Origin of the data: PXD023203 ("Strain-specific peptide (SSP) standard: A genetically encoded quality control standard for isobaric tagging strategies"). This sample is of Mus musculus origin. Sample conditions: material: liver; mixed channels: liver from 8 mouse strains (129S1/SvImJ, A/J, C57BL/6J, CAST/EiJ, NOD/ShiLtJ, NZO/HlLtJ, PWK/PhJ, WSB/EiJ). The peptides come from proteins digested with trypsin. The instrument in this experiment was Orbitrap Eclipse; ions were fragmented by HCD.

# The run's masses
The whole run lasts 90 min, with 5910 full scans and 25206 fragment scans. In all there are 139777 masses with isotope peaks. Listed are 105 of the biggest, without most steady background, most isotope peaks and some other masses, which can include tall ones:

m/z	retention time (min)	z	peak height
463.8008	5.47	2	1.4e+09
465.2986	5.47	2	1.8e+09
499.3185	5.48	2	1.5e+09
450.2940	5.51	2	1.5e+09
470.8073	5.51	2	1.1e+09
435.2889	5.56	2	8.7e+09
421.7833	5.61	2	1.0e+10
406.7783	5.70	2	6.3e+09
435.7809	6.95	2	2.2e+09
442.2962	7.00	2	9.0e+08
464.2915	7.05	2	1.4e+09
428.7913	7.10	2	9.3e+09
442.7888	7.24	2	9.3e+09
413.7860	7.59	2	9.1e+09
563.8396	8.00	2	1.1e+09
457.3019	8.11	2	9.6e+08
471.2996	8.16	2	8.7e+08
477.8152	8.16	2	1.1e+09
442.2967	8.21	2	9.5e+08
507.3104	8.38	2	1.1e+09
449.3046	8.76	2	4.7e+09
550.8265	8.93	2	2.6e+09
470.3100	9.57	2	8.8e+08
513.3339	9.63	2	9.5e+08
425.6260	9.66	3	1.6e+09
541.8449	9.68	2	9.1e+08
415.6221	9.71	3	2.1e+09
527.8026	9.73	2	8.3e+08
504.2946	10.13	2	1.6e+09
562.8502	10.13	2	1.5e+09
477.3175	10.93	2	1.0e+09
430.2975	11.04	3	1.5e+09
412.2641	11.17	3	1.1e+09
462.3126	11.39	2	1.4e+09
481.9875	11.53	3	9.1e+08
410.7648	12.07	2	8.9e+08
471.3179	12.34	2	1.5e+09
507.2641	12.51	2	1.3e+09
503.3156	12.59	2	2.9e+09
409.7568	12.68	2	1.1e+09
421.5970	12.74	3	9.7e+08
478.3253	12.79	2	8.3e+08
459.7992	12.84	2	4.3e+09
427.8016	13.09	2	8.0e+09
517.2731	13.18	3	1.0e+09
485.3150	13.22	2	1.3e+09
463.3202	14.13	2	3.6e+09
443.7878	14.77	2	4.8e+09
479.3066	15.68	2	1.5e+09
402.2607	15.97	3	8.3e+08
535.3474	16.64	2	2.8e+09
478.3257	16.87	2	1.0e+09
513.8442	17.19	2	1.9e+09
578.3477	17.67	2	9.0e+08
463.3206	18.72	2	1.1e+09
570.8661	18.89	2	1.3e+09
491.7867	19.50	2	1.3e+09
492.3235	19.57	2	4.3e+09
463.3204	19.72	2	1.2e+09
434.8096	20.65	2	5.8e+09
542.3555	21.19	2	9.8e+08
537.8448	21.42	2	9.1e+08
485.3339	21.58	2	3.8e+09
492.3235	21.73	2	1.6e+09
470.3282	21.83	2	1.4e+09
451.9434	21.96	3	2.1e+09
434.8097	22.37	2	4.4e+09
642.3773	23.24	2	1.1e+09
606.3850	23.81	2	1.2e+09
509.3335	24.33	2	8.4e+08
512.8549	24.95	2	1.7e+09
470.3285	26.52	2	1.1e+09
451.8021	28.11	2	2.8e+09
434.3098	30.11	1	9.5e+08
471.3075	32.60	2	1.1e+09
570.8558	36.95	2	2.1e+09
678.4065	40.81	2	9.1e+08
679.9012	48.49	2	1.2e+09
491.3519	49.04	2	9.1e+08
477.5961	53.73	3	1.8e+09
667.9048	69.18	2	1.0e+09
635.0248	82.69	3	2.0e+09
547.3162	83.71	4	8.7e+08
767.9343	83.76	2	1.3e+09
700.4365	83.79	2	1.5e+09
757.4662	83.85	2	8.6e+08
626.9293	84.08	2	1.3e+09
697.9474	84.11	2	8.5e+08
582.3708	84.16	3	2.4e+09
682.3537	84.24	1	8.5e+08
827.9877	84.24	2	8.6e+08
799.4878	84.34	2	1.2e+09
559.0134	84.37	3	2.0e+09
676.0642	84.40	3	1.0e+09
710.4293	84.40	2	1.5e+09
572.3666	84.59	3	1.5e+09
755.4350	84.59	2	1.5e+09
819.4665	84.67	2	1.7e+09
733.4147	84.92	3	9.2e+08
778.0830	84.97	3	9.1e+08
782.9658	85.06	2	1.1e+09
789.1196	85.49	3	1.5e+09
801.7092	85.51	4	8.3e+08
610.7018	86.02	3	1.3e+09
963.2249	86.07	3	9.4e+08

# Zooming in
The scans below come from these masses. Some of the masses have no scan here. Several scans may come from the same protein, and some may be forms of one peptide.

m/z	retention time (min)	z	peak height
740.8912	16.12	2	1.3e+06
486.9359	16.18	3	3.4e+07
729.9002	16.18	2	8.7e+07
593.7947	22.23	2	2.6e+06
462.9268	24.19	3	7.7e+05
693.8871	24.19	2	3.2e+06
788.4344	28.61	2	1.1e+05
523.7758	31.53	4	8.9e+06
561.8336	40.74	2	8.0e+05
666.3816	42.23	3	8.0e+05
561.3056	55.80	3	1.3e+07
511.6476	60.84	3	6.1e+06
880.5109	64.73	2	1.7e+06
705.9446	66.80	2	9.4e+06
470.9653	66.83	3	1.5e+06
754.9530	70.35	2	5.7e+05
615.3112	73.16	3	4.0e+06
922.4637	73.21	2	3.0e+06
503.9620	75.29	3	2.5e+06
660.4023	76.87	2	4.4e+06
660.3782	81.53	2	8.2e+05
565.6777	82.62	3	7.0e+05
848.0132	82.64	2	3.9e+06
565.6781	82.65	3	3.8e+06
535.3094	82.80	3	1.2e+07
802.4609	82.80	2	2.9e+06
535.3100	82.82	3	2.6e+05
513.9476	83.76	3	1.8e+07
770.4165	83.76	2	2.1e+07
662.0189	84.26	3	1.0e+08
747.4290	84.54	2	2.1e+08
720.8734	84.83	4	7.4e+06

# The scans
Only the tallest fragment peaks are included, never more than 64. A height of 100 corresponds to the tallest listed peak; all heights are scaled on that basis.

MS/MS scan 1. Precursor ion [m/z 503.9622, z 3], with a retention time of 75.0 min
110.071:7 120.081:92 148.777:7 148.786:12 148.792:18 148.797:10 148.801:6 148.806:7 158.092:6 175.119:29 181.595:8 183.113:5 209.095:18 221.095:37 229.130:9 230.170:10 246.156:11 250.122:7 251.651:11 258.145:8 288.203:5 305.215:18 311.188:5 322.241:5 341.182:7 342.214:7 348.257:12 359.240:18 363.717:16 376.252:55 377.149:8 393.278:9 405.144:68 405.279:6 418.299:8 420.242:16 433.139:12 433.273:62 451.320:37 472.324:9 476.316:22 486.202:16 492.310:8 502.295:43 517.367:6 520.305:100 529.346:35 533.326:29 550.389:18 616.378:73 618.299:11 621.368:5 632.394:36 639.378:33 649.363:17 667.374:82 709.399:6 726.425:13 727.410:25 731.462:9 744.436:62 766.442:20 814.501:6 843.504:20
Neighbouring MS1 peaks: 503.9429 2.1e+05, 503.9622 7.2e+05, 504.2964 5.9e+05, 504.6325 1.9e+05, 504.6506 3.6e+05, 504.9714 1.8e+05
Ion assignments: [(175.12, "y1 +R"), (246.16, "y2 +A"), (359.24, "y3 +L"), (472.32, "y4 +L"), (529.35, "y5 +G"), (616.38, "y6 +S"), (744.44, "y7 +Q"), (843.50, "y8 +V"), (433.27, "b1 +[TMTpro]-Q"), (520.31, "b2 +S"), (667.37, "b3 +F"), (766.44, "b4 +V"), (158.09, "y1-17"), (229.13, "y2-17"), (342.21, "y3-17"), (726.43, "y7-18"), (727.41, "y7-17"), (363.72, "y7-18^2+"), (502.30, "b2-18"), (649.36, "b3-18"), (405.28, "a1"), (492.31, "a2"), (639.38, "a3"), (258.15, "int SGL"), (120.08, "Imm-F"), (305.22, "whole tag")]
Proposed peptide: [TMTpro]-QSFVQSGLLAR
Confidence: high
From: Tetratricopeptide repeat protein 36 (Ttc36, Q8VBW8)

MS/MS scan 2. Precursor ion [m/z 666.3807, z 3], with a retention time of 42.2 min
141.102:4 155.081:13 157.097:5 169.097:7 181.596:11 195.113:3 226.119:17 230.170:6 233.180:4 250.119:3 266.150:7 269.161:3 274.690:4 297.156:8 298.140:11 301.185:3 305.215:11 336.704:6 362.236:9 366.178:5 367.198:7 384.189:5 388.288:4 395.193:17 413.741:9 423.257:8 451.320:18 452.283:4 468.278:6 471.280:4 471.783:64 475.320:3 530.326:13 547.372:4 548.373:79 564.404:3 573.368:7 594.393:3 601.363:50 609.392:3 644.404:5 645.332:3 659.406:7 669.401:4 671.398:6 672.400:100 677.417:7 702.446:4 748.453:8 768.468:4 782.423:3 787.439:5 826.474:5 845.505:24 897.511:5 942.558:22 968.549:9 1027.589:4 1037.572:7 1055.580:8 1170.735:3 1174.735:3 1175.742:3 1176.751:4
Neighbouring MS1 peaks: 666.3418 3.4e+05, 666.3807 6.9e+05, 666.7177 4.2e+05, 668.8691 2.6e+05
Ion assignments: [(451.32, "y1 +K[TMTpro]"), (548.37, "y2 +P"), (274.69, "y2^2+"), (677.42, "y3 +E"), (748.45, "y4 +A"), (845.51, "y5 +P"), (423.26, "y5^2+"), (942.56, "y6 +P"), (471.78, "y6^2+"), (362.24, "b1 +[TMTpro]-G"), (530.33, "b3 +PA"), (601.36, "b4 +A"), (672.40, "b5 +A"), (826.47, "b7 +PG"), (897.51, "b8 +A"), (968.55, "b9 +A"), (1055.58, "b10 +S"), (659.41, "y3-18"), (1037.57, "b10-18"), (573.37, "a4"), (644.40, "a5"), (1027.59, "a10"), (141.10, "int PA-28"), (155.08, "int PG"), (169.10, "int PA"), (195.11, "int PP"), (226.12, "int APG"), (266.15, "int PPA"), (297.16, "int AAPG"), (298.14, "int PAE"), (384.19, "int PGAAS"), (395.19, "int PPAE"), (305.22, "whole tag")]
Proposed peptide: [TMTpro]-GPAAAPGAASPPAEPK[TMTpro]
Confidence: high
From: Ubiquilin-2 (Ubqln2, Q9QZM0)

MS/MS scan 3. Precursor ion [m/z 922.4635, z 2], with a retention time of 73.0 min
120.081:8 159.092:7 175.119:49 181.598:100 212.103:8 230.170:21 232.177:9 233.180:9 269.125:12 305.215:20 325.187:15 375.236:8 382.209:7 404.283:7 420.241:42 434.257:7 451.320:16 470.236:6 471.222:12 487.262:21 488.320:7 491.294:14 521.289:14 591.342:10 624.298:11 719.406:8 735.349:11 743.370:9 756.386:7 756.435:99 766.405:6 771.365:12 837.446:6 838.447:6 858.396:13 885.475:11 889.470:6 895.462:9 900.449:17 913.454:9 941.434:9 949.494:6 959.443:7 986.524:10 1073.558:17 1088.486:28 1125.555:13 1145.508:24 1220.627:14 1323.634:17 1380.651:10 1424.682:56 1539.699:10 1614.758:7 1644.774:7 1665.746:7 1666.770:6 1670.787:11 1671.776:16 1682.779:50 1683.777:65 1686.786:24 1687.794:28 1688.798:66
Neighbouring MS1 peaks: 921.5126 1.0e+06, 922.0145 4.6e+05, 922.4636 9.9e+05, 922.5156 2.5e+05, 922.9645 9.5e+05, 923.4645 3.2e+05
Ion assignments: [(175.12, "y1 +R"), (375.24, "y3 +VT"), (488.32, "y4 +L"), (756.44, "y7 +GPN"), (885.48, "y8 +E"), (986.52, "y9 +T"), (1073.56, "y10 +S"), (1220.63, "y11 +F"), (1323.63, "y12 +C"), (1424.68, "y13 +T"), (420.24, "b1 +[TMTpro]-D"), (521.29, "b2 +T"), (624.30, "b3 +C"), (771.37, "b4 +F"), (858.40, "b5 +S"), (959.44, "b6 +T"), (1088.49, "b7 +E"), (1145.51, "b8 +G"), (941.43, "b6-18"), (743.37, "a4"), (913.45, "precursor-18^2+"), (269.13, "int GPN"), (325.19, "int PNL"), (382.21, "int GPNL"), (120.08, "Imm-F"), (305.22, "whole tag")]
Proposed peptide: [TMTpro]-DTCFSTEGPNLVTR
Confidence: high
From: Albumin (Alb, P07724)

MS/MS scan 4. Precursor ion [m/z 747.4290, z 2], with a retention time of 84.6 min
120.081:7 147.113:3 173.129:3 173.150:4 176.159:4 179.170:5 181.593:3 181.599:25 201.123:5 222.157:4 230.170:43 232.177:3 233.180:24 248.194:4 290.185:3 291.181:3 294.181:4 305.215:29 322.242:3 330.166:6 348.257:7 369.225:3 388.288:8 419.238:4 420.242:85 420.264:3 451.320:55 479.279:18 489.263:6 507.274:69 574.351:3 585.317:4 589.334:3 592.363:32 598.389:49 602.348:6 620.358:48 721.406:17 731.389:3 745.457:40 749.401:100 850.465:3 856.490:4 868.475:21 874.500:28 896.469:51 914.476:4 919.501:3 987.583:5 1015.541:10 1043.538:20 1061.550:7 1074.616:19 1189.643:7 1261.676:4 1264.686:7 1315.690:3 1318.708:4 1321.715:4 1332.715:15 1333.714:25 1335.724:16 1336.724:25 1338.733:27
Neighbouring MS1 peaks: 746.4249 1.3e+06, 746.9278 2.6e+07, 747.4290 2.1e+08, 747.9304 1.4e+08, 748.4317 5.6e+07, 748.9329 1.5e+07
Ion assignments: [(451.32, "y1 +K[TMTpro]"), (598.39, "y2 +F"), (745.46, "y3 +F"), (874.50, "y4 +E"), (987.58, "y5 +I"), (1074.62, "y6 +S"), (420.24, "b1 +[TMTpro]-D"), (507.27, "b2 +S"), (620.36, "b3 +I"), (749.40, "b4 +E"), (896.47, "b5 +F"), (1043.54, "b6 +F"), (856.49, "y4-18"), (489.26, "b2-18"), (602.35, "b3-18"), (731.39, "b4-18"), (479.28, "a2"), (592.36, "a3"), (721.41, "a4"), (868.48, "a5"), (1015.54, "a6"), (173.13, "int SI-28"), (201.12, "int SI"), (330.17, "int SIE"), (120.08, "Imm-F"), (305.22, "whole tag")]
Proposed peptide: [TMTpro]-DSIEFFK[TMTpro]
Confidence: high
From: Cytochrome P450 3A11 (Cyp3a11, Q64459) (or a close relative)

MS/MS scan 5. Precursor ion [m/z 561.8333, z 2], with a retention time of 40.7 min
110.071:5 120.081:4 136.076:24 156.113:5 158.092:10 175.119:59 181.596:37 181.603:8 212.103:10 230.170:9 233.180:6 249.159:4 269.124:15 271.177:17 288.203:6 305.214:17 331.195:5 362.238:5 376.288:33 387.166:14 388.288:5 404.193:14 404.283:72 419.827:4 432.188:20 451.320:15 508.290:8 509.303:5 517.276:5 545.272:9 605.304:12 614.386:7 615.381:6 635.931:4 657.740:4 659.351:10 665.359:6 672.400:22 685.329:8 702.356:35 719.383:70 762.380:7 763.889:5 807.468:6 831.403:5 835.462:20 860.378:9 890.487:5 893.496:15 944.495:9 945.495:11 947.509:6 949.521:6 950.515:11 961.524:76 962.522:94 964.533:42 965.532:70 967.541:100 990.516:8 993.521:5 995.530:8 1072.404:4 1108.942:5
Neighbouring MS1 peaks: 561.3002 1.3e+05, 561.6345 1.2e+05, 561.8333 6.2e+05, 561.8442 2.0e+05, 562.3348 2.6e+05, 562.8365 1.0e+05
Ion assignments: [(175.12, "y1 +R"), (288.20, "y2 +L"), (508.29, "y4 +GY"), (719.38, "y6 +PN"), (404.28, "b1 +[TMTpro]-V"), (615.38, "b3 +PN"), (672.40, "b4 +G"), (835.46, "b5 +Y"), (158.09, "y1-17"), (271.18, "y2-17"), (605.30, "y5-17"), (702.36, "y6-17"), (376.29, "a1"), (807.47, "a5"), (269.12, "int PNG"), (432.19, "int PNGY"), (545.27, "int PNGYL"), (136.08, "Imm-Y"), (305.21, "whole tag")]
Proposed peptide: [TMTpro]-VPNGYLR
Confidence: high
From: Tartrate-resistant acid phosphatase type 5 (Acp5, Q05117)

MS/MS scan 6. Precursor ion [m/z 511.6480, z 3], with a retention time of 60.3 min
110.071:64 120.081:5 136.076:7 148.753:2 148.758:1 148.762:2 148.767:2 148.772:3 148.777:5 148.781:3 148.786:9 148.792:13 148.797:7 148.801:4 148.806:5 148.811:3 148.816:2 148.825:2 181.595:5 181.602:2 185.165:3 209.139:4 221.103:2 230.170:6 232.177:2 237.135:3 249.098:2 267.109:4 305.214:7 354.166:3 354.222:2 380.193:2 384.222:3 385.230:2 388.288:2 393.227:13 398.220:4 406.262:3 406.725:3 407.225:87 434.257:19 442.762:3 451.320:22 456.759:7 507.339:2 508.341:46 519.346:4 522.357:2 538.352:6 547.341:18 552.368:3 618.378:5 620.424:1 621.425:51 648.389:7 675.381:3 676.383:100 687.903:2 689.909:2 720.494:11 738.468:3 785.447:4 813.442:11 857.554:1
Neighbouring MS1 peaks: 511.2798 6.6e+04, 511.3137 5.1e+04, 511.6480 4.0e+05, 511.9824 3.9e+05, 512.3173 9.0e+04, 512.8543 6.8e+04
Ion assignments: [(451.32, "y1 +K[TMTpro]"), (508.34, "y2 +G"), (621.43, "y3 +I"), (720.49, "y4 +V"), (857.55, "y5 +H"), (434.26, "b1 +[TMTpro]-E"), (547.34, "b2 +I"), (676.38, "b3 +E"), (813.44, "b4 +H"), (407.23, "b4^2+"), (456.76, "b5^2+ +V"), (398.22, "b4-18^2+"), (406.26, "a1"), (519.35, "a2"), (648.39, "a3"), (785.45, "a4"), (209.14, "int HV-28"), (237.14, "int HV"), (249.10, "int EH-18"), (267.11, "int EH"), (380.19, "int IEH"), (110.07, "Imm-H"), (305.21, "whole tag")]
Proposed peptide: [TMTpro]-EIEHVIGK[TMTpro]
Confidence: high
From: Cytochrome P450 2C50 (Cyp2c50, Q91X77) (or a close relative)

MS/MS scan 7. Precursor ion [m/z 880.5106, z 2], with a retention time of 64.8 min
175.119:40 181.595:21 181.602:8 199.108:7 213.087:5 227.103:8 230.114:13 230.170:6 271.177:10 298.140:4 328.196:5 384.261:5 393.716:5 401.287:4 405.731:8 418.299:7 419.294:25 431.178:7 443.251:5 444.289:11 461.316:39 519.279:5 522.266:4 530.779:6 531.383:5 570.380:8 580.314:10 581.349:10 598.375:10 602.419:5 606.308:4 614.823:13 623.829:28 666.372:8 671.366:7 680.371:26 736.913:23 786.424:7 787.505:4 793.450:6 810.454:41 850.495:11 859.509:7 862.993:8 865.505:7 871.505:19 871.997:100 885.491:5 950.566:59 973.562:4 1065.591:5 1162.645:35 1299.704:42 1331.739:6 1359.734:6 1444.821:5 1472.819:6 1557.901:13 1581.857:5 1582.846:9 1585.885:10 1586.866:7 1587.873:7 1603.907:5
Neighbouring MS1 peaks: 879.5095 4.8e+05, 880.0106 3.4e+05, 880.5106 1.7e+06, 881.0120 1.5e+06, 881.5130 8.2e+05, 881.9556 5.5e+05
Ion assignments: [(175.12, "y1 +R"), (401.29, "y3 +LL"), (787.51, "y7"), (950.57, "y8 +Y"), (1065.59, "y9 +D"), (1162.65, "y10 +P"), (1299.70, "y11 +H"), (461.32, "b1 +[TMTpro]-R"), (598.38, "b2 +H"), (810.45, "b4 +PD"), (530.78, "b6^2+ +YS"), (580.31, "b7^2+ +V"), (623.83, "b8^2+ +S"), (1359.73, "b9 +L"), (680.37, "b9^2+"), (1472.82, "b10 +L"), (736.91, "b10^2+"), (793.45, "b11^2+ +L"), (271.18, "y2-17"), (384.26, "y3-17"), (581.35, "b2-17"), (522.27, "b6-17^2+"), (614.82, "b8-18^2+"), (671.37, "b9-18^2+"), (570.38, "a2"), (1331.74, "a9"), (1444.82, "a10"), (871.51, "precursor-18^2+"), (872.00, "precursor-17^2+"), (213.09, "int PD")]
Proposed peptide: [TMTpro]-RHPDYSVSLLLR
Confidence: high
From: Albumin (Alb, P07724)

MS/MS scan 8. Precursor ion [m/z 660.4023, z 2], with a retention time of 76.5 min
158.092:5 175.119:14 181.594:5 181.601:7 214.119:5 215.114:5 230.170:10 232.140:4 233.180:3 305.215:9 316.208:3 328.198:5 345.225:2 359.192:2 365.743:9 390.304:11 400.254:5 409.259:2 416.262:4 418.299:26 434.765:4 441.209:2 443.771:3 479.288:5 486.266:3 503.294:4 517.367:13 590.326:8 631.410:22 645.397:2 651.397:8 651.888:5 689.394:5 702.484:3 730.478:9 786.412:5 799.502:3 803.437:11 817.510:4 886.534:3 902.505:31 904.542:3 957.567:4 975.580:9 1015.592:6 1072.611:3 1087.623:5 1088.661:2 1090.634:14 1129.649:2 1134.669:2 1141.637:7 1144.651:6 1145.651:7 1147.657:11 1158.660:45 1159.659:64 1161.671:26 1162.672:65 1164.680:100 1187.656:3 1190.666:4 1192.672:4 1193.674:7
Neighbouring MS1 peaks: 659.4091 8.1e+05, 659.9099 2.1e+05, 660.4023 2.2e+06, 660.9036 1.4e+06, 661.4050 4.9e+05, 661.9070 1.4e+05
Ion assignments: [(175.12, "y1 +R"), (232.14, "y2 +G"), (345.23, "y3 +L"), (416.26, "y4 +A"), (503.29, "y5 +S"), (590.33, "y6 +S"), (689.39, "y7 +V"), (803.44, "y8 +N"), (902.51, "y9 +V"), (418.30, "b1 +[TMTpro]-I"), (517.37, "b2 +V"), (631.41, "b3 +N"), (730.48, "b4 +V"), (817.51, "b5 +S"), (904.54, "b6 +S"), (975.58, "b7 +A"), (1088.66, "b8 +L"), (158.09, "y1-17"), (215.11, "y2-17"), (328.20, "y3-17"), (486.27, "y5-17"), (786.41, "y8-17"), (799.50, "b5-18"), (886.53, "b6-18"), (957.57, "b7-18"), (390.30, "a1"), (702.48, "a4"), (651.40, "precursor-18^2+"), (651.89, "precursor-17^2+"), (359.19, "int SSAL"), (305.22, "whole tag")]
Proposed peptide: [TMTpro]-IVNVSSALGR
Confidence: high
From: 17-beta-hydroxysteroid dehydrogenase type 6 (Hsd17b6, Q9R092)

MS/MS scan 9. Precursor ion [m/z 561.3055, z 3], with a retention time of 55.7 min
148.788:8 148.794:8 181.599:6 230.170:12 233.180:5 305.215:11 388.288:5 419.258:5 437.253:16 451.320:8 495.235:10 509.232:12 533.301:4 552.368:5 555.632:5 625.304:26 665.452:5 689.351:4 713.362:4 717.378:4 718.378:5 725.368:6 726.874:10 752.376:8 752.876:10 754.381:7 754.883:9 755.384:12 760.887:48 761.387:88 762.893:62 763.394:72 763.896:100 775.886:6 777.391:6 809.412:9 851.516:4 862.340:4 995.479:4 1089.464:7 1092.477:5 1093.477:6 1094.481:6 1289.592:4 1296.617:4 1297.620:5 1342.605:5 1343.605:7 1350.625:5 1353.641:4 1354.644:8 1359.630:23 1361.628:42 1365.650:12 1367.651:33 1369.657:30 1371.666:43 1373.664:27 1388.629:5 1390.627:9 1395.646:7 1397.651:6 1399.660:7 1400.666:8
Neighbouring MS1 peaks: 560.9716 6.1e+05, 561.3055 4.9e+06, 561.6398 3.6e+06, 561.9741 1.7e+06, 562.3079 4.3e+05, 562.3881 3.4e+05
Ion assignments: [(451.32, "y1 +K[TMTpro]"), (552.37, "y2 +T"), (665.45, "y3 +I"), (437.25, "y5^2+ +GE[Cation:Na]"), (419.26, "b1 +[TMTpro]-N"), (533.30, "b2 +N"), (809.41, "b4 +FE"), (555.63, "precursor-17^3+"), (305.22, "whole tag")]
Proposed peptide: [TMTpro]-NNFEGEITK[TMTpro] plus a sodium ion in place of a proton (+21.982 Da), site not determined
Confidence: low
From: Protein disulfide-isomerase (P4hb, P09103), if the peptide is right

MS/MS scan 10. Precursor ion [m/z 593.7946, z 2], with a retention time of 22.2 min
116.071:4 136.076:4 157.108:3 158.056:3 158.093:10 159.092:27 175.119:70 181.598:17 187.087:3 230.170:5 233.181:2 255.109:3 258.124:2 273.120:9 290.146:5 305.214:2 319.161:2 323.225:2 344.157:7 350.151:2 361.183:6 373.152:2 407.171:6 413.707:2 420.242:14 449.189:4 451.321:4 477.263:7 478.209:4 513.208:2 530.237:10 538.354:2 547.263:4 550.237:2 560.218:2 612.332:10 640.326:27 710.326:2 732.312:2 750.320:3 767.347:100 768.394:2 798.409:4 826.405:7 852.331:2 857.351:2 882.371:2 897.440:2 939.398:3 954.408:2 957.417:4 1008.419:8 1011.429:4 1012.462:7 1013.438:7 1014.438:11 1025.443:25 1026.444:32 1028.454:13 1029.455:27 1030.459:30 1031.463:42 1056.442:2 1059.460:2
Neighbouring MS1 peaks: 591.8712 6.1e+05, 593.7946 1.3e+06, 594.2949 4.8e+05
Ion assignments: [(175.12, "y1 +R"), (290.15, "y2 +D"), (361.18, "y3 +A"), (547.26, "y4 +W"), (710.33, "y5 +Y"), (767.35, "y6 +G"), (420.24, "b1 +[TMTpro]-D"), (477.26, "b2 +G"), (640.33, "b3 +Y"), (826.41, "b4 +W"), (897.44, "b5 +A"), (1012.46, "b6 +D"), (157.11, "y1-18"), (158.09, "y1-17"), (273.12, "y2-17"), (344.16, "y3-17"), (530.24, "y4-17"), (750.32, "y6-17"), (612.33, "a3"), (798.41, "a4"), (258.12, "int WA"), (350.15, "int YW"), (373.15, "int WAD"), (407.17, "int GYW"), (478.21, "int GYWA"), (136.08, "Imm-Y"), (159.09, "Imm-W"), (305.21, "whole tag")]
Proposed peptide: [TMTpro]-DGYWADR
Confidence: high
From: Macrophage mannose receptor 1 (Mrc1, Q61830)

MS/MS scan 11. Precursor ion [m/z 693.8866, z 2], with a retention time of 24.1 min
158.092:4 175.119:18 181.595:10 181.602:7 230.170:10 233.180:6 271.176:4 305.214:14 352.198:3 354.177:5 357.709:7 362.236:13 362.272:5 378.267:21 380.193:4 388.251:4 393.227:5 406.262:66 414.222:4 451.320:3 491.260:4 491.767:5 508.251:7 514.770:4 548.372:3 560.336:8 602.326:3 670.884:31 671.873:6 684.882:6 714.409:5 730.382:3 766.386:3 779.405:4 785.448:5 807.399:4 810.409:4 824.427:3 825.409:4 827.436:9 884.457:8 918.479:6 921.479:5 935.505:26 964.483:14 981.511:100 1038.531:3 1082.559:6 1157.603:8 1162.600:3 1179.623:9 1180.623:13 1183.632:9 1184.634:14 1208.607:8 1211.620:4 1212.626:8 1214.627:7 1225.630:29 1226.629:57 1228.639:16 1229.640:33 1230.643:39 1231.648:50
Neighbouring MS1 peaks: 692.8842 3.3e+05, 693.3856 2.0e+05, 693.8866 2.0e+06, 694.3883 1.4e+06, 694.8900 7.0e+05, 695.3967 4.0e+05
Ion assignments: [(175.12, "y1 +R"), (602.33, "y5"), (730.38, "y7 +GA"), (827.44, "y8 +P"), (414.22, "y8^2+"), (884.46, "y9 +G"), (981.51, "y10 +P"), (491.26, "y10^2+"), (406.26, "b1 +[TMTpro]-T"), (560.34, "b3 +PG"), (714.41, "b5 +PG"), (785.45, "b6 +A"), (158.09, "y1-17"), (271.18, "y2-17"), (810.41, "y8-17"), (964.48, "y10-17"), (378.27, "a1"), (684.88, "precursor-18^2+"), (354.18, "int PGAQ"), (380.19, "int PGPGA"), (508.25, "int PGPGAQ"), (305.21, "whole tag")]
Proposed peptide: [TMTpro]-TPGPGAQS[Formyl]ALR
Confidence: fairly high
From: Small ribosomal subunit protein uS11 (Rps14, P62264)

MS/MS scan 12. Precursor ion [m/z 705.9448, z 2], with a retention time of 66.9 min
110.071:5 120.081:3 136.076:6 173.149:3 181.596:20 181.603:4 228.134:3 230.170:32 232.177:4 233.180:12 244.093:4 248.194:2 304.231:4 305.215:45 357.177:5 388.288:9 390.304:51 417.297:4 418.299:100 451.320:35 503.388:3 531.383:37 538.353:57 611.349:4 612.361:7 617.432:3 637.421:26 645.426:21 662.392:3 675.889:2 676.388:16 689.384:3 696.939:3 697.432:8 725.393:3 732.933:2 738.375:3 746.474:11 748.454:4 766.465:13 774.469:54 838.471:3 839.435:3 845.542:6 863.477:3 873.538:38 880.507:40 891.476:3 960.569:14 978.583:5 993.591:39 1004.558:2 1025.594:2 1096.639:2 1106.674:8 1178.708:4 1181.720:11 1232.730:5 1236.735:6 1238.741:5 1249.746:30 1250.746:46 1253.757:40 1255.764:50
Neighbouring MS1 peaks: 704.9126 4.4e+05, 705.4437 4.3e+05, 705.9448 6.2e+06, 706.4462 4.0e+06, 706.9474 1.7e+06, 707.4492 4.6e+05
Ion assignments: [(451.32, "y1 +K[TMTpro]"), (538.35, "y2 +S"), (637.42, "y3 +V"), (766.47, "y4 +E"), (880.51, "y5 +N"), (993.59, "y6 +I"), (418.30, "b1 +[TMTpro]-I"), (531.38, "b2 +I"), (645.43, "b3 +N"), (774.47, "b4 +E"), (873.54, "b5 +V"), (960.57, "b6 +S"), (748.45, "y4-18"), (863.48, "y5-17"), (390.30, "a1"), (503.39, "a2"), (617.43, "a3"), (746.47, "a4"), (845.54, "a5"), (696.94, "precursor-18^2+"), (697.43, "precursor-17^2+"), (228.13, "int IN"), (244.09, "int NE"), (357.18, "int INE"), (305.22, "whole tag")]
Proposed peptide: [TMTpro]-IINEVSK[TMTpro]
Confidence: high
From: Mesencephalic astrocyte-derived neurotrophic factor (Manf, Q9CXI5)

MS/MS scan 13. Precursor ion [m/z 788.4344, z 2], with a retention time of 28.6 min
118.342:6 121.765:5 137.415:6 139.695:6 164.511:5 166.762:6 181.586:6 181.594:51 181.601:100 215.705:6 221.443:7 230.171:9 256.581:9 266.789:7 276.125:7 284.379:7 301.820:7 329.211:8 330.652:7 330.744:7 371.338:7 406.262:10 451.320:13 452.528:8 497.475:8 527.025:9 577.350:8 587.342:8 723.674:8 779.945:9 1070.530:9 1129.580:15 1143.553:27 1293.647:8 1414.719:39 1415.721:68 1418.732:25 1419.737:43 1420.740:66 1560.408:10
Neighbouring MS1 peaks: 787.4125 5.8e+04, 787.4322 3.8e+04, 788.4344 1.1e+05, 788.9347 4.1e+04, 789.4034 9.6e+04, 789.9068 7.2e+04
Ion assignments: none made
Proposed peptide: no confident match

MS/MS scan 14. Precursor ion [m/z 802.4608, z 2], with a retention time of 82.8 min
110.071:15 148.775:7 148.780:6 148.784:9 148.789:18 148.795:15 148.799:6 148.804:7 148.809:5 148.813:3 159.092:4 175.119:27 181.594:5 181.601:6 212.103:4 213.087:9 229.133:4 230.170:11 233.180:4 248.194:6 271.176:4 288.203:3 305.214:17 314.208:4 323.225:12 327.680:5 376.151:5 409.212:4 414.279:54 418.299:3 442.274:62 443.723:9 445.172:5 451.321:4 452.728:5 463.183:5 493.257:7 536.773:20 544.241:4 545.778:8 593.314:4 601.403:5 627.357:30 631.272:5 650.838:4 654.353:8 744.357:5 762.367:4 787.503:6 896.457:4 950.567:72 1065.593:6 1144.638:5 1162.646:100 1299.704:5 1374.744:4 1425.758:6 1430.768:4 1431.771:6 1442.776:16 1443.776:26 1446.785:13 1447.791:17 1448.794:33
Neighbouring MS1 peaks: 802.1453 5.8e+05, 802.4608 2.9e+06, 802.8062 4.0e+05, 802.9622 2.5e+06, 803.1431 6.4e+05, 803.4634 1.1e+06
Relative to scan 7, this peptide measures about 156.10 Da lighter. Shared peaks include that scan's y1, y7, y8, y9 and y10. Shifted by that mass, divided by the ion's charge: that scan's b2 to 442.27 (b1 here), b4 to 654.35 (b3 here), b6^2+ to 452.73 (b5^2+ here), b8^2+ to 545.78 (b7^2+ here).
Ion assignments: [(175.12, "y1 +R"), (288.20, "y2 +L"), (601.40, "y5 +SLL"), (787.50, "y7 +SV"), (950.57, "y8 +Y"), (1065.59, "y9 +D"), (1162.65, "y10 +P"), (442.27, "b1 +[TMTpro]-H"), (654.35, "b3 +PD"), (452.73, "b5^2+ +YS"), (545.78, "b7^2+ +VS"), (271.18, "y2-17"), (1144.64, "y10-18"), (443.72, "b5-18^2+"), (493.26, "b6-18^2+"), (536.77, "b7-18^2+"), (593.31, "b8-18^2+"), (414.28, "a1"), (213.09, "int PD"), (314.21, "int SLL"), (376.15, "int PDY"), (463.18, "int PDYS"), (110.07, "Imm-H"), (305.21, "whole tag")]
Proposed peptide: [TMTpro]-HPDYSVSLLLR
Confidence: high
From: Albumin (Alb, P07724)

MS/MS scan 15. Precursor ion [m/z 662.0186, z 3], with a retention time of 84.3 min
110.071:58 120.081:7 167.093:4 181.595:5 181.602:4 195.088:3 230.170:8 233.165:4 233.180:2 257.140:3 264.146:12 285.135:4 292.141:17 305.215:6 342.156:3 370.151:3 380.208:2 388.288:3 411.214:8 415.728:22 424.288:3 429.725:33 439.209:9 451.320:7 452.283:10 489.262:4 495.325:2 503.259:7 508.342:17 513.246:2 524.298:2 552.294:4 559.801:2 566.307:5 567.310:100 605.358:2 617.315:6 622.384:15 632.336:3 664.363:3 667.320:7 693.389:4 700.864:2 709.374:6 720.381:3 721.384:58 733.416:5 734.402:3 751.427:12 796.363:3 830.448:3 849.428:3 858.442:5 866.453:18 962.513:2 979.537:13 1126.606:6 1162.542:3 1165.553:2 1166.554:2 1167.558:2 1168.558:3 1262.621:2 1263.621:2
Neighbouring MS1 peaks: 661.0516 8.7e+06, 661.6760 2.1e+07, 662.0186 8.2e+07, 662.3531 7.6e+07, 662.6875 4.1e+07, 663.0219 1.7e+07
Ion assignments: [(451.32, "y1 +K[TMTpro]"), (508.34, "y2 +G"), (622.38, "y3 +N"), (751.43, "y4 +E"), (866.45, "y5 +D"), (979.54, "y6 +L"), (1126.61, "y7 +F"), (632.34, "y8^2+ +H"), (709.37, "y10^2+ +PG"), (452.28, "b1 +[TMTpro]-F"), (567.31, "b2 +D"), (664.36, "b3 +P"), (721.38, "b4 +G"), (858.44, "b5 +H"), (429.73, "b5^2+"), (503.26, "b6^2+ +F"), (559.80, "b7^2+ +L"), (617.32, "b8^2+ +D"), (605.36, "y3-17"), (733.42, "y4-18"), (734.40, "y4-17"), (849.43, "y5-17"), (962.51, "y6-17"), (700.86, "y10-17^2+"), (424.29, "a1"), (693.39, "a4"), (830.45, "a5"), (167.09, "int GH-28"), (195.09, "int GH"), (257.14, "int HF-28"), (285.14, "int HF"), (292.14, "int PGH"), (342.16, "int GHF"), (439.21, "int PGHF"), (513.25, "int HFLD"), (552.29, "int PGHFL"), (667.32, "int PGHFLD"), (110.07, "Imm-H"), (120.08, "Imm-F"), (305.22, "whole tag")]
Proposed peptide: [TMTpro]-FDPGHFLDENGK[TMTpro]
Confidence: high
From: Cytochrome P450 2C50 (Cyp2c50, Q91X77) (or a close relative)

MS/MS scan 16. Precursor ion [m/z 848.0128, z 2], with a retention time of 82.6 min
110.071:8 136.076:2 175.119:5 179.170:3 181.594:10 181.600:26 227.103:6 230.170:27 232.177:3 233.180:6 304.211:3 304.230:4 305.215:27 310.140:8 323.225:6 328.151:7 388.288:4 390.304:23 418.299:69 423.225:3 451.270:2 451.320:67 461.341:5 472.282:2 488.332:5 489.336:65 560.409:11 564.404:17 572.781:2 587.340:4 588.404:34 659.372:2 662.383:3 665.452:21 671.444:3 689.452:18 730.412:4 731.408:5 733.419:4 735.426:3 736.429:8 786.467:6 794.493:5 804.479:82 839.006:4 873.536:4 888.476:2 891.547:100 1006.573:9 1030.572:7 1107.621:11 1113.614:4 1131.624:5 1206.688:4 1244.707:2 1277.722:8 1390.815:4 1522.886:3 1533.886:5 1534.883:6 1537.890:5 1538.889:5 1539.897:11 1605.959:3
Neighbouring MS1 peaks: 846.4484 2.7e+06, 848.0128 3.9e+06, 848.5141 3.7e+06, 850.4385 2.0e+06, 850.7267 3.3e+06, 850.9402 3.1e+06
Ion assignments: [(451.32, "y1 +K[TMTpro]"), (564.40, "y2 +I"), (665.45, "y3 +T"), (794.49, "y4 +E"), (891.55, "y5 +P"), (1006.57, "y6 +D"), (1107.62, "y7 +T"), (1206.69, "y8 +V"), (1277.72, "y9 +A"), (418.30, "b1 +[TMTpro]-L"), (489.34, "b2 +A"), (588.40, "b3 +V"), (689.45, "b4 +T"), (804.48, "b5 +D"), (1030.57, "b7 +PE"), (1131.62, "b8 +T"), (1244.71, "b9 +I"), (873.54, "y5-18"), (671.44, "b4-18"), (786.47, "b5-18"), (1113.61, "b8-18"), (390.30, "a1"), (461.34, "a2"), (560.41, "a3"), (839.01, "precursor-18^2+"), (227.10, "int PE"), (310.14, "int PET-18"), (328.15, "int PET"), (305.22, "whole tag")]
Proposed peptide: [TMTpro]-LAVTDPETIK[TMTpro]
Confidence: high
From: Cytochrome P450 3A11 (Cyp3a11, Q64459)

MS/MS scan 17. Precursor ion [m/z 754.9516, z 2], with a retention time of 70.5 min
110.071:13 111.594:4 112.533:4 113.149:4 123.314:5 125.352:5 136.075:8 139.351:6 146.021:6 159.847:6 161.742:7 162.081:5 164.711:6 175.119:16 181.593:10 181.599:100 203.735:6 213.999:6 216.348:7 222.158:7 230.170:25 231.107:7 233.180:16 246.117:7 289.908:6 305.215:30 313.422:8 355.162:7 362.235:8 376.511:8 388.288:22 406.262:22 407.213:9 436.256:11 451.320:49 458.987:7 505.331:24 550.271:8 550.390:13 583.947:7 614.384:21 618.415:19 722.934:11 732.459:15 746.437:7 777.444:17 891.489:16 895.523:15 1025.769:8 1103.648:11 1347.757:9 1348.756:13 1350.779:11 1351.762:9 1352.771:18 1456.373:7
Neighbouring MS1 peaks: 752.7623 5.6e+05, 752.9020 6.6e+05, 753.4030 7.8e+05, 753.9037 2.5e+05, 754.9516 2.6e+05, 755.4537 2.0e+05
Ion assignments: [(451.32, "y1 +K[TMTpro]"), (614.38, "y2 +Y"), (777.44, "y3 +Y"), (891.49, "y4 +N"), (1103.65, "y6 +VL"), (406.26, "b1 +[TMTpro]-T"), (505.33, "b2 +V"), (618.42, "b3 +L"), (732.46, "b4 +N"), (895.52, "b5 +Y"), (746.44, "precursor-17^2+"), (136.08, "Imm-Y"), (305.22, "whole tag")]
Proposed peptide: [TMTpro]-TVLNYYK[TMTpro]
Confidence: high
From: Cytochrome P450 3A11 (Cyp3a11, Q64459) (or a close relative)

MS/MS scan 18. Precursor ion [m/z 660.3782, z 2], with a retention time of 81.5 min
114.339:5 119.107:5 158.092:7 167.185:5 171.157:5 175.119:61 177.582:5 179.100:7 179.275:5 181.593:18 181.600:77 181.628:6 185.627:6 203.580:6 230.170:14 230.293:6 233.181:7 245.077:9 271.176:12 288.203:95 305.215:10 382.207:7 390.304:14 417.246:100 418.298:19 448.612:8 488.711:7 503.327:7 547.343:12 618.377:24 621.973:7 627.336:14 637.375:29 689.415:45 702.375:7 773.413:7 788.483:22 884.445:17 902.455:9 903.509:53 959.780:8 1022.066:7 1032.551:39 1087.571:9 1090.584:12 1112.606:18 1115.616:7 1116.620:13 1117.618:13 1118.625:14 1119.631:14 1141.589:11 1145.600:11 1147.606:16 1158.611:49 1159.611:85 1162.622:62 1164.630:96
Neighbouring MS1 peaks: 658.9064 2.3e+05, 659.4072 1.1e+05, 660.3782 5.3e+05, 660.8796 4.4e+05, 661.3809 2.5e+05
Ion assignments: [(175.12, "y1 +R"), (288.20, "y2 +L"), (417.25, "y3 +E"), (702.38, "y6 +AVD"), (773.41, "y7 +A"), (902.46, "y8 +T[Formyl]"), (418.30, "b1 +[TMTpro]-L"), (547.34, "b2 +T[Formyl]"), (618.38, "b3 +A"), (689.42, "b4 +A"), (788.48, "b5 +V"), (903.51, "b6 +D"), (1032.55, "b7 +E"), (158.09, "y1-17"), (271.18, "y2-17"), (884.45, "y8-18"), (390.30, "a1"), (245.08, "int DE"), (305.22, "whole tag")]
Proposed peptide: [TMTpro]-LT[Formyl]AAVDELR
Confidence: fairly high
From: Peroxisomal trans-2-enoyl-CoA reductase (Pecr, Q99MZ7)

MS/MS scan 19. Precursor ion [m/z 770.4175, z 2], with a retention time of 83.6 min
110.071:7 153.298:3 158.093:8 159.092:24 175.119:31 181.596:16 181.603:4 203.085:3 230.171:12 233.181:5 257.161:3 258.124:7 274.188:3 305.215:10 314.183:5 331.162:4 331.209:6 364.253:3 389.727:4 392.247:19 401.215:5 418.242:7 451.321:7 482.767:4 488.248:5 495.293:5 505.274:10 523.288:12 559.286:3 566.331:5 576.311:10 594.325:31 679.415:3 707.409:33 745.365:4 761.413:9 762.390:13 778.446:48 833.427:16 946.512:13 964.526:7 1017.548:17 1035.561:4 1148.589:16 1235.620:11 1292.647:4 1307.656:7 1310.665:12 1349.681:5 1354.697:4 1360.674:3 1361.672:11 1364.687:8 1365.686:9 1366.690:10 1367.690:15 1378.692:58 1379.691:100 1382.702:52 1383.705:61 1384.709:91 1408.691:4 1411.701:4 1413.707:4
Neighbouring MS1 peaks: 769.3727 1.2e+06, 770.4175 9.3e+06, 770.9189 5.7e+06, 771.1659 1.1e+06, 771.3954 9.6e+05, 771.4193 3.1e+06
Ion assignments: [(175.12, "y1 +R"), (274.19, "y2 +V"), (331.21, "y3 +G"), (418.24, "y4 +S"), (505.27, "y5 +S"), (576.31, "y6 +A"), (762.39, "y7 +W"), (833.43, "y8 +A"), (946.51, "y9 +L"), (1017.55, "y10 +A"), (1148.59, "y11 +M"), (392.25, "b1 +[TMTpro]-S"), (523.29, "b2 +M"), (594.33, "b3 +A"), (707.41, "b4 +L"), (778.45, "b5 +A"), (964.53, "b6 +W"), (1035.56, "b7 +A"), (158.09, "y1-17"), (257.16, "y2-17"), (314.18, "y3-17"), (401.22, "y4-17"), (488.25, "y5-17"), (559.29, "y6-17"), (745.37, "y7-17"), (364.25, "a1"), (495.29, "a2"), (566.33, "a3"), (679.42, "a4"), (761.41, "precursor-18^2+"), (203.09, "int MA"), (258.12, "int AW"), (331.16, "int SSGV"), (159.09, "Imm-W"), (305.22, "whole tag")]
Proposed peptide: [TMTpro]-SMALAWASSGVR
Confidence: high
From: Peroxisomal trans-2-enoyl-CoA reductase (Pecr, Q99MZ7)

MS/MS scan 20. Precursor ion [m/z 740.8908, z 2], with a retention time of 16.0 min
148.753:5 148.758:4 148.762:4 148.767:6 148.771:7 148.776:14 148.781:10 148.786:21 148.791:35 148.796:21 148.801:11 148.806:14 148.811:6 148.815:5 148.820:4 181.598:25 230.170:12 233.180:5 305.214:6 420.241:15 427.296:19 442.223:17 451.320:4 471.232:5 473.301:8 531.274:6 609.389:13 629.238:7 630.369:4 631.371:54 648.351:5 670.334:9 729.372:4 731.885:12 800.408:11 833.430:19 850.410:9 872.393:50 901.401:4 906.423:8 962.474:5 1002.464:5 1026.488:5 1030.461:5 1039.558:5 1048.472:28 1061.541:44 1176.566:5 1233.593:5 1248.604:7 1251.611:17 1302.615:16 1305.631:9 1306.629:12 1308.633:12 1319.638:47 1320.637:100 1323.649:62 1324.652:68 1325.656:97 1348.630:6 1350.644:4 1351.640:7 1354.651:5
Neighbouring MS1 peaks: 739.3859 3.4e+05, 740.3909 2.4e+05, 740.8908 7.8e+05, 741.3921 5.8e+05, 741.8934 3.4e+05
Ion assignments: [(451.32, "y1 +K[TMTpro]"), (609.39, "y3 +SA"), (833.43, "y5 +SD[Cation:Na]"), (962.47, "y6 +E"), (1061.54, "y7 +V"), (531.27, "y7^2+"), (420.24, "b1 +[TMTpro]-D"), (648.35, "b3 +VE"), (872.39, "b5 +SD[Cation:Na]"), (1030.46, "b7 +SA"), (729.37, "y4-17"), (1002.46, "a7"), (731.89, "precursor-18^2+"), (305.21, "whole tag")]
Proposed peptide: [TMTpro]-DVESDSAK[TMTpro] plus a sodium ion in place of a proton (+21.982 Da), site not determined
Confidence: fairly high
From: Protein disulfide-isomerase (P4hb, P09103)

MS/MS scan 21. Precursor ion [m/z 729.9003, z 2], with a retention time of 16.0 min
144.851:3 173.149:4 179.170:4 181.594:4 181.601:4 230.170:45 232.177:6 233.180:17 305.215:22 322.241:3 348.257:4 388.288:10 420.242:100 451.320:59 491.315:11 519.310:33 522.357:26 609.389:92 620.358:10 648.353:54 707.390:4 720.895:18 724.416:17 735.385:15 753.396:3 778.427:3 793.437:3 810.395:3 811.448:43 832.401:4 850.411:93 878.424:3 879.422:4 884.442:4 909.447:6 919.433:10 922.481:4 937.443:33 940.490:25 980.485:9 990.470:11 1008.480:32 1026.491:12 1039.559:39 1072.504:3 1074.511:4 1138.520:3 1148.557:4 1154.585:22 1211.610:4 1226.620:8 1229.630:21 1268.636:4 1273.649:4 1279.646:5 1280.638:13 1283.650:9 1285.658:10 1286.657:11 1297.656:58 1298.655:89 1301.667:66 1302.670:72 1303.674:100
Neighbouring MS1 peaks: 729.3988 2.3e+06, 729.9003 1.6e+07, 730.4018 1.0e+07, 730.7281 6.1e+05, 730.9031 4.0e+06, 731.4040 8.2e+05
Compared with scan 20, this peptide measures about 21.98 Da lighter. Recurring here: scan 20's b1, b3, y1 and y3. Moved by the same mass: that scan's b5 to 850.41, b7 to 1008.48, y5 to 811.45, y6 to 940.49, y7 to 1039.56.
Ion assignments: [(451.32, "y1 +K[TMTpro]"), (522.36, "y2 +A"), (609.39, "y3 +S"), (724.42, "y4 +D"), (811.45, "y5 +S"), (940.49, "y6 +E"), (1039.56, "y7 +V"), (420.24, "b1 +[TMTpro]-D"), (519.31, "b2 +V"), (648.35, "b3 +E"), (735.39, "b4 +S"), (850.41, "b5 +D"), (937.44, "b6 +S"), (1008.48, "b7 +A"), (707.39, "y4-17"), (793.44, "y5-18"), (922.48, "y6-18"), (832.40, "b5-18"), (919.43, "b6-18"), (990.47, "b7-18"), (491.32, "a2"), (620.36, "a3"), (909.45, "a6"), (980.49, "a7"), (720.90, "precursor-18^2+"), (305.22, "whole tag")]
Proposed peptide: [TMTpro]-DVESDSAK[TMTpro]
Confidence: high
From: Protein disulfide-isomerase (P4hb, P09103)

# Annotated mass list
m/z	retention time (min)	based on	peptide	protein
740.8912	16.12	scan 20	[TMTpro]-DVESDSAK[TMTpro] and a sodium ion in place of a proton (+21.982 Da), position not fixed by the fragments	P4hb
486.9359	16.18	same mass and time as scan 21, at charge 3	[TMTpro]-DVESDSAK[TMTpro]	P4hb
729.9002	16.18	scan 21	[TMTpro]-DVESDSAK[TMTpro]	P4hb
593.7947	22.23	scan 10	[TMTpro]-DGYWADR	Mrc1
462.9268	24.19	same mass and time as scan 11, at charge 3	[TMTpro]-TPGPGAQS[Formyl]ALR	Rps14
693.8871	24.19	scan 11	[TMTpro]-TPGPGAQS[Formyl]ALR	Rps14
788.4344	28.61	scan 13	no label	-
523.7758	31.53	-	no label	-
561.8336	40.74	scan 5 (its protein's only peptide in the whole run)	[TMTpro]-VPNGYLR	Acp5 (rests on one peptide)
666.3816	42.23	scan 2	[TMTpro]-GPAAAPGAASPPAEPK[TMTpro]	Ubqln2
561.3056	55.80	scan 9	[TMTpro]-NNFEGEITK[TMTpro] plus a sodium ion in place of a proton (+21.982 Da), site not determined (only a guess)	P4hb, if the peptide is right
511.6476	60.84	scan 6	[TMTpro]-EIEHVIGK[TMTpro]	Cyp2c50 (or a close relative)
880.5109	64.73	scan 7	[TMTpro]-RHPDYSVSLLLR	Alb
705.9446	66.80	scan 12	[TMTpro]-IINEVSK[TMTpro]	Manf
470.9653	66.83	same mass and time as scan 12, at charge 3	[TMTpro]-IINEVSK[TMTpro]	Manf
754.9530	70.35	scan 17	[TMTpro]-TVLNYYK[TMTpro]	Cyp3a11 (or a close relative)
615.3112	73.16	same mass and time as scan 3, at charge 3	[TMTpro]-DTCFSTEGPNLVTR	Alb
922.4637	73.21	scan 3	[TMTpro]-DTCFSTEGPNLVTR	Alb
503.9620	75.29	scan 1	[TMTpro]-QSFVQSGLLAR	Ttc36
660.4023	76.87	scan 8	[TMTpro]-IVNVSSALGR	Hsd17b6
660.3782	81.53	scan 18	[TMTpro]-LT[Formyl]AAVDELR	Pecr
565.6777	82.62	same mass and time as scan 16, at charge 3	[TMTpro]-LAVTDPETIK[TMTpro]	Cyp3a11
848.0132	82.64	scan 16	[TMTpro]-LAVTDPETIK[TMTpro]	Cyp3a11
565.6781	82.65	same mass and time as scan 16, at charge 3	[TMTpro]-LAVTDPETIK[TMTpro]	Cyp3a11
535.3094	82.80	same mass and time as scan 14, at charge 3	[TMTpro]-HPDYSVSLLLR	Alb
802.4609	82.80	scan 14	[TMTpro]-HPDYSVSLLLR	Alb
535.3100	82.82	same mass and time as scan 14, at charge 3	[TMTpro]-HPDYSVSLLLR	Alb
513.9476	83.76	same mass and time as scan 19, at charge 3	[TMTpro]-SMALAWASSGVR	Pecr
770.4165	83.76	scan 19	[TMTpro]-SMALAWASSGVR	Pecr
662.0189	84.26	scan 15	[TMTpro]-FDPGHFLDENGK[TMTpro]	Cyp2c50 (or a close relative)
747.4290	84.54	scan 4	[TMTpro]-DSIEFFK[TMTpro]	Cyp3a11 (or a close relative)
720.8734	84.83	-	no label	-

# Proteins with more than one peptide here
- Scans 3, 7 and 14: 3 peptides of Albumin (Alb, P07724). These scans cover residues 361-372 and 589-602 of its 608 residues.
- Scans 4, 16 and 17: 3 peptides of Cytochrome P450 3A11 (Cyp3a11, Q64459). These scans cover residues 49-55, 82-91 and 244-250 of its 504 residues. 2 of the peptides could also come from a close relative.
- Scans 6 and 15: 2 peptides of Cytochrome P450 2C50 (Cyp2c50, Q91X77). These scans cover residues 326-333 and 407-418 of its 490 residues. Each could also come from a close relative.
- Scans 18 and 19: 2 peptides of Peroxisomal trans-2-enoyl-CoA reductase (Pecr, Q99MZ7). These scans cover residues 55-63 and 184-195 of its 303 residues.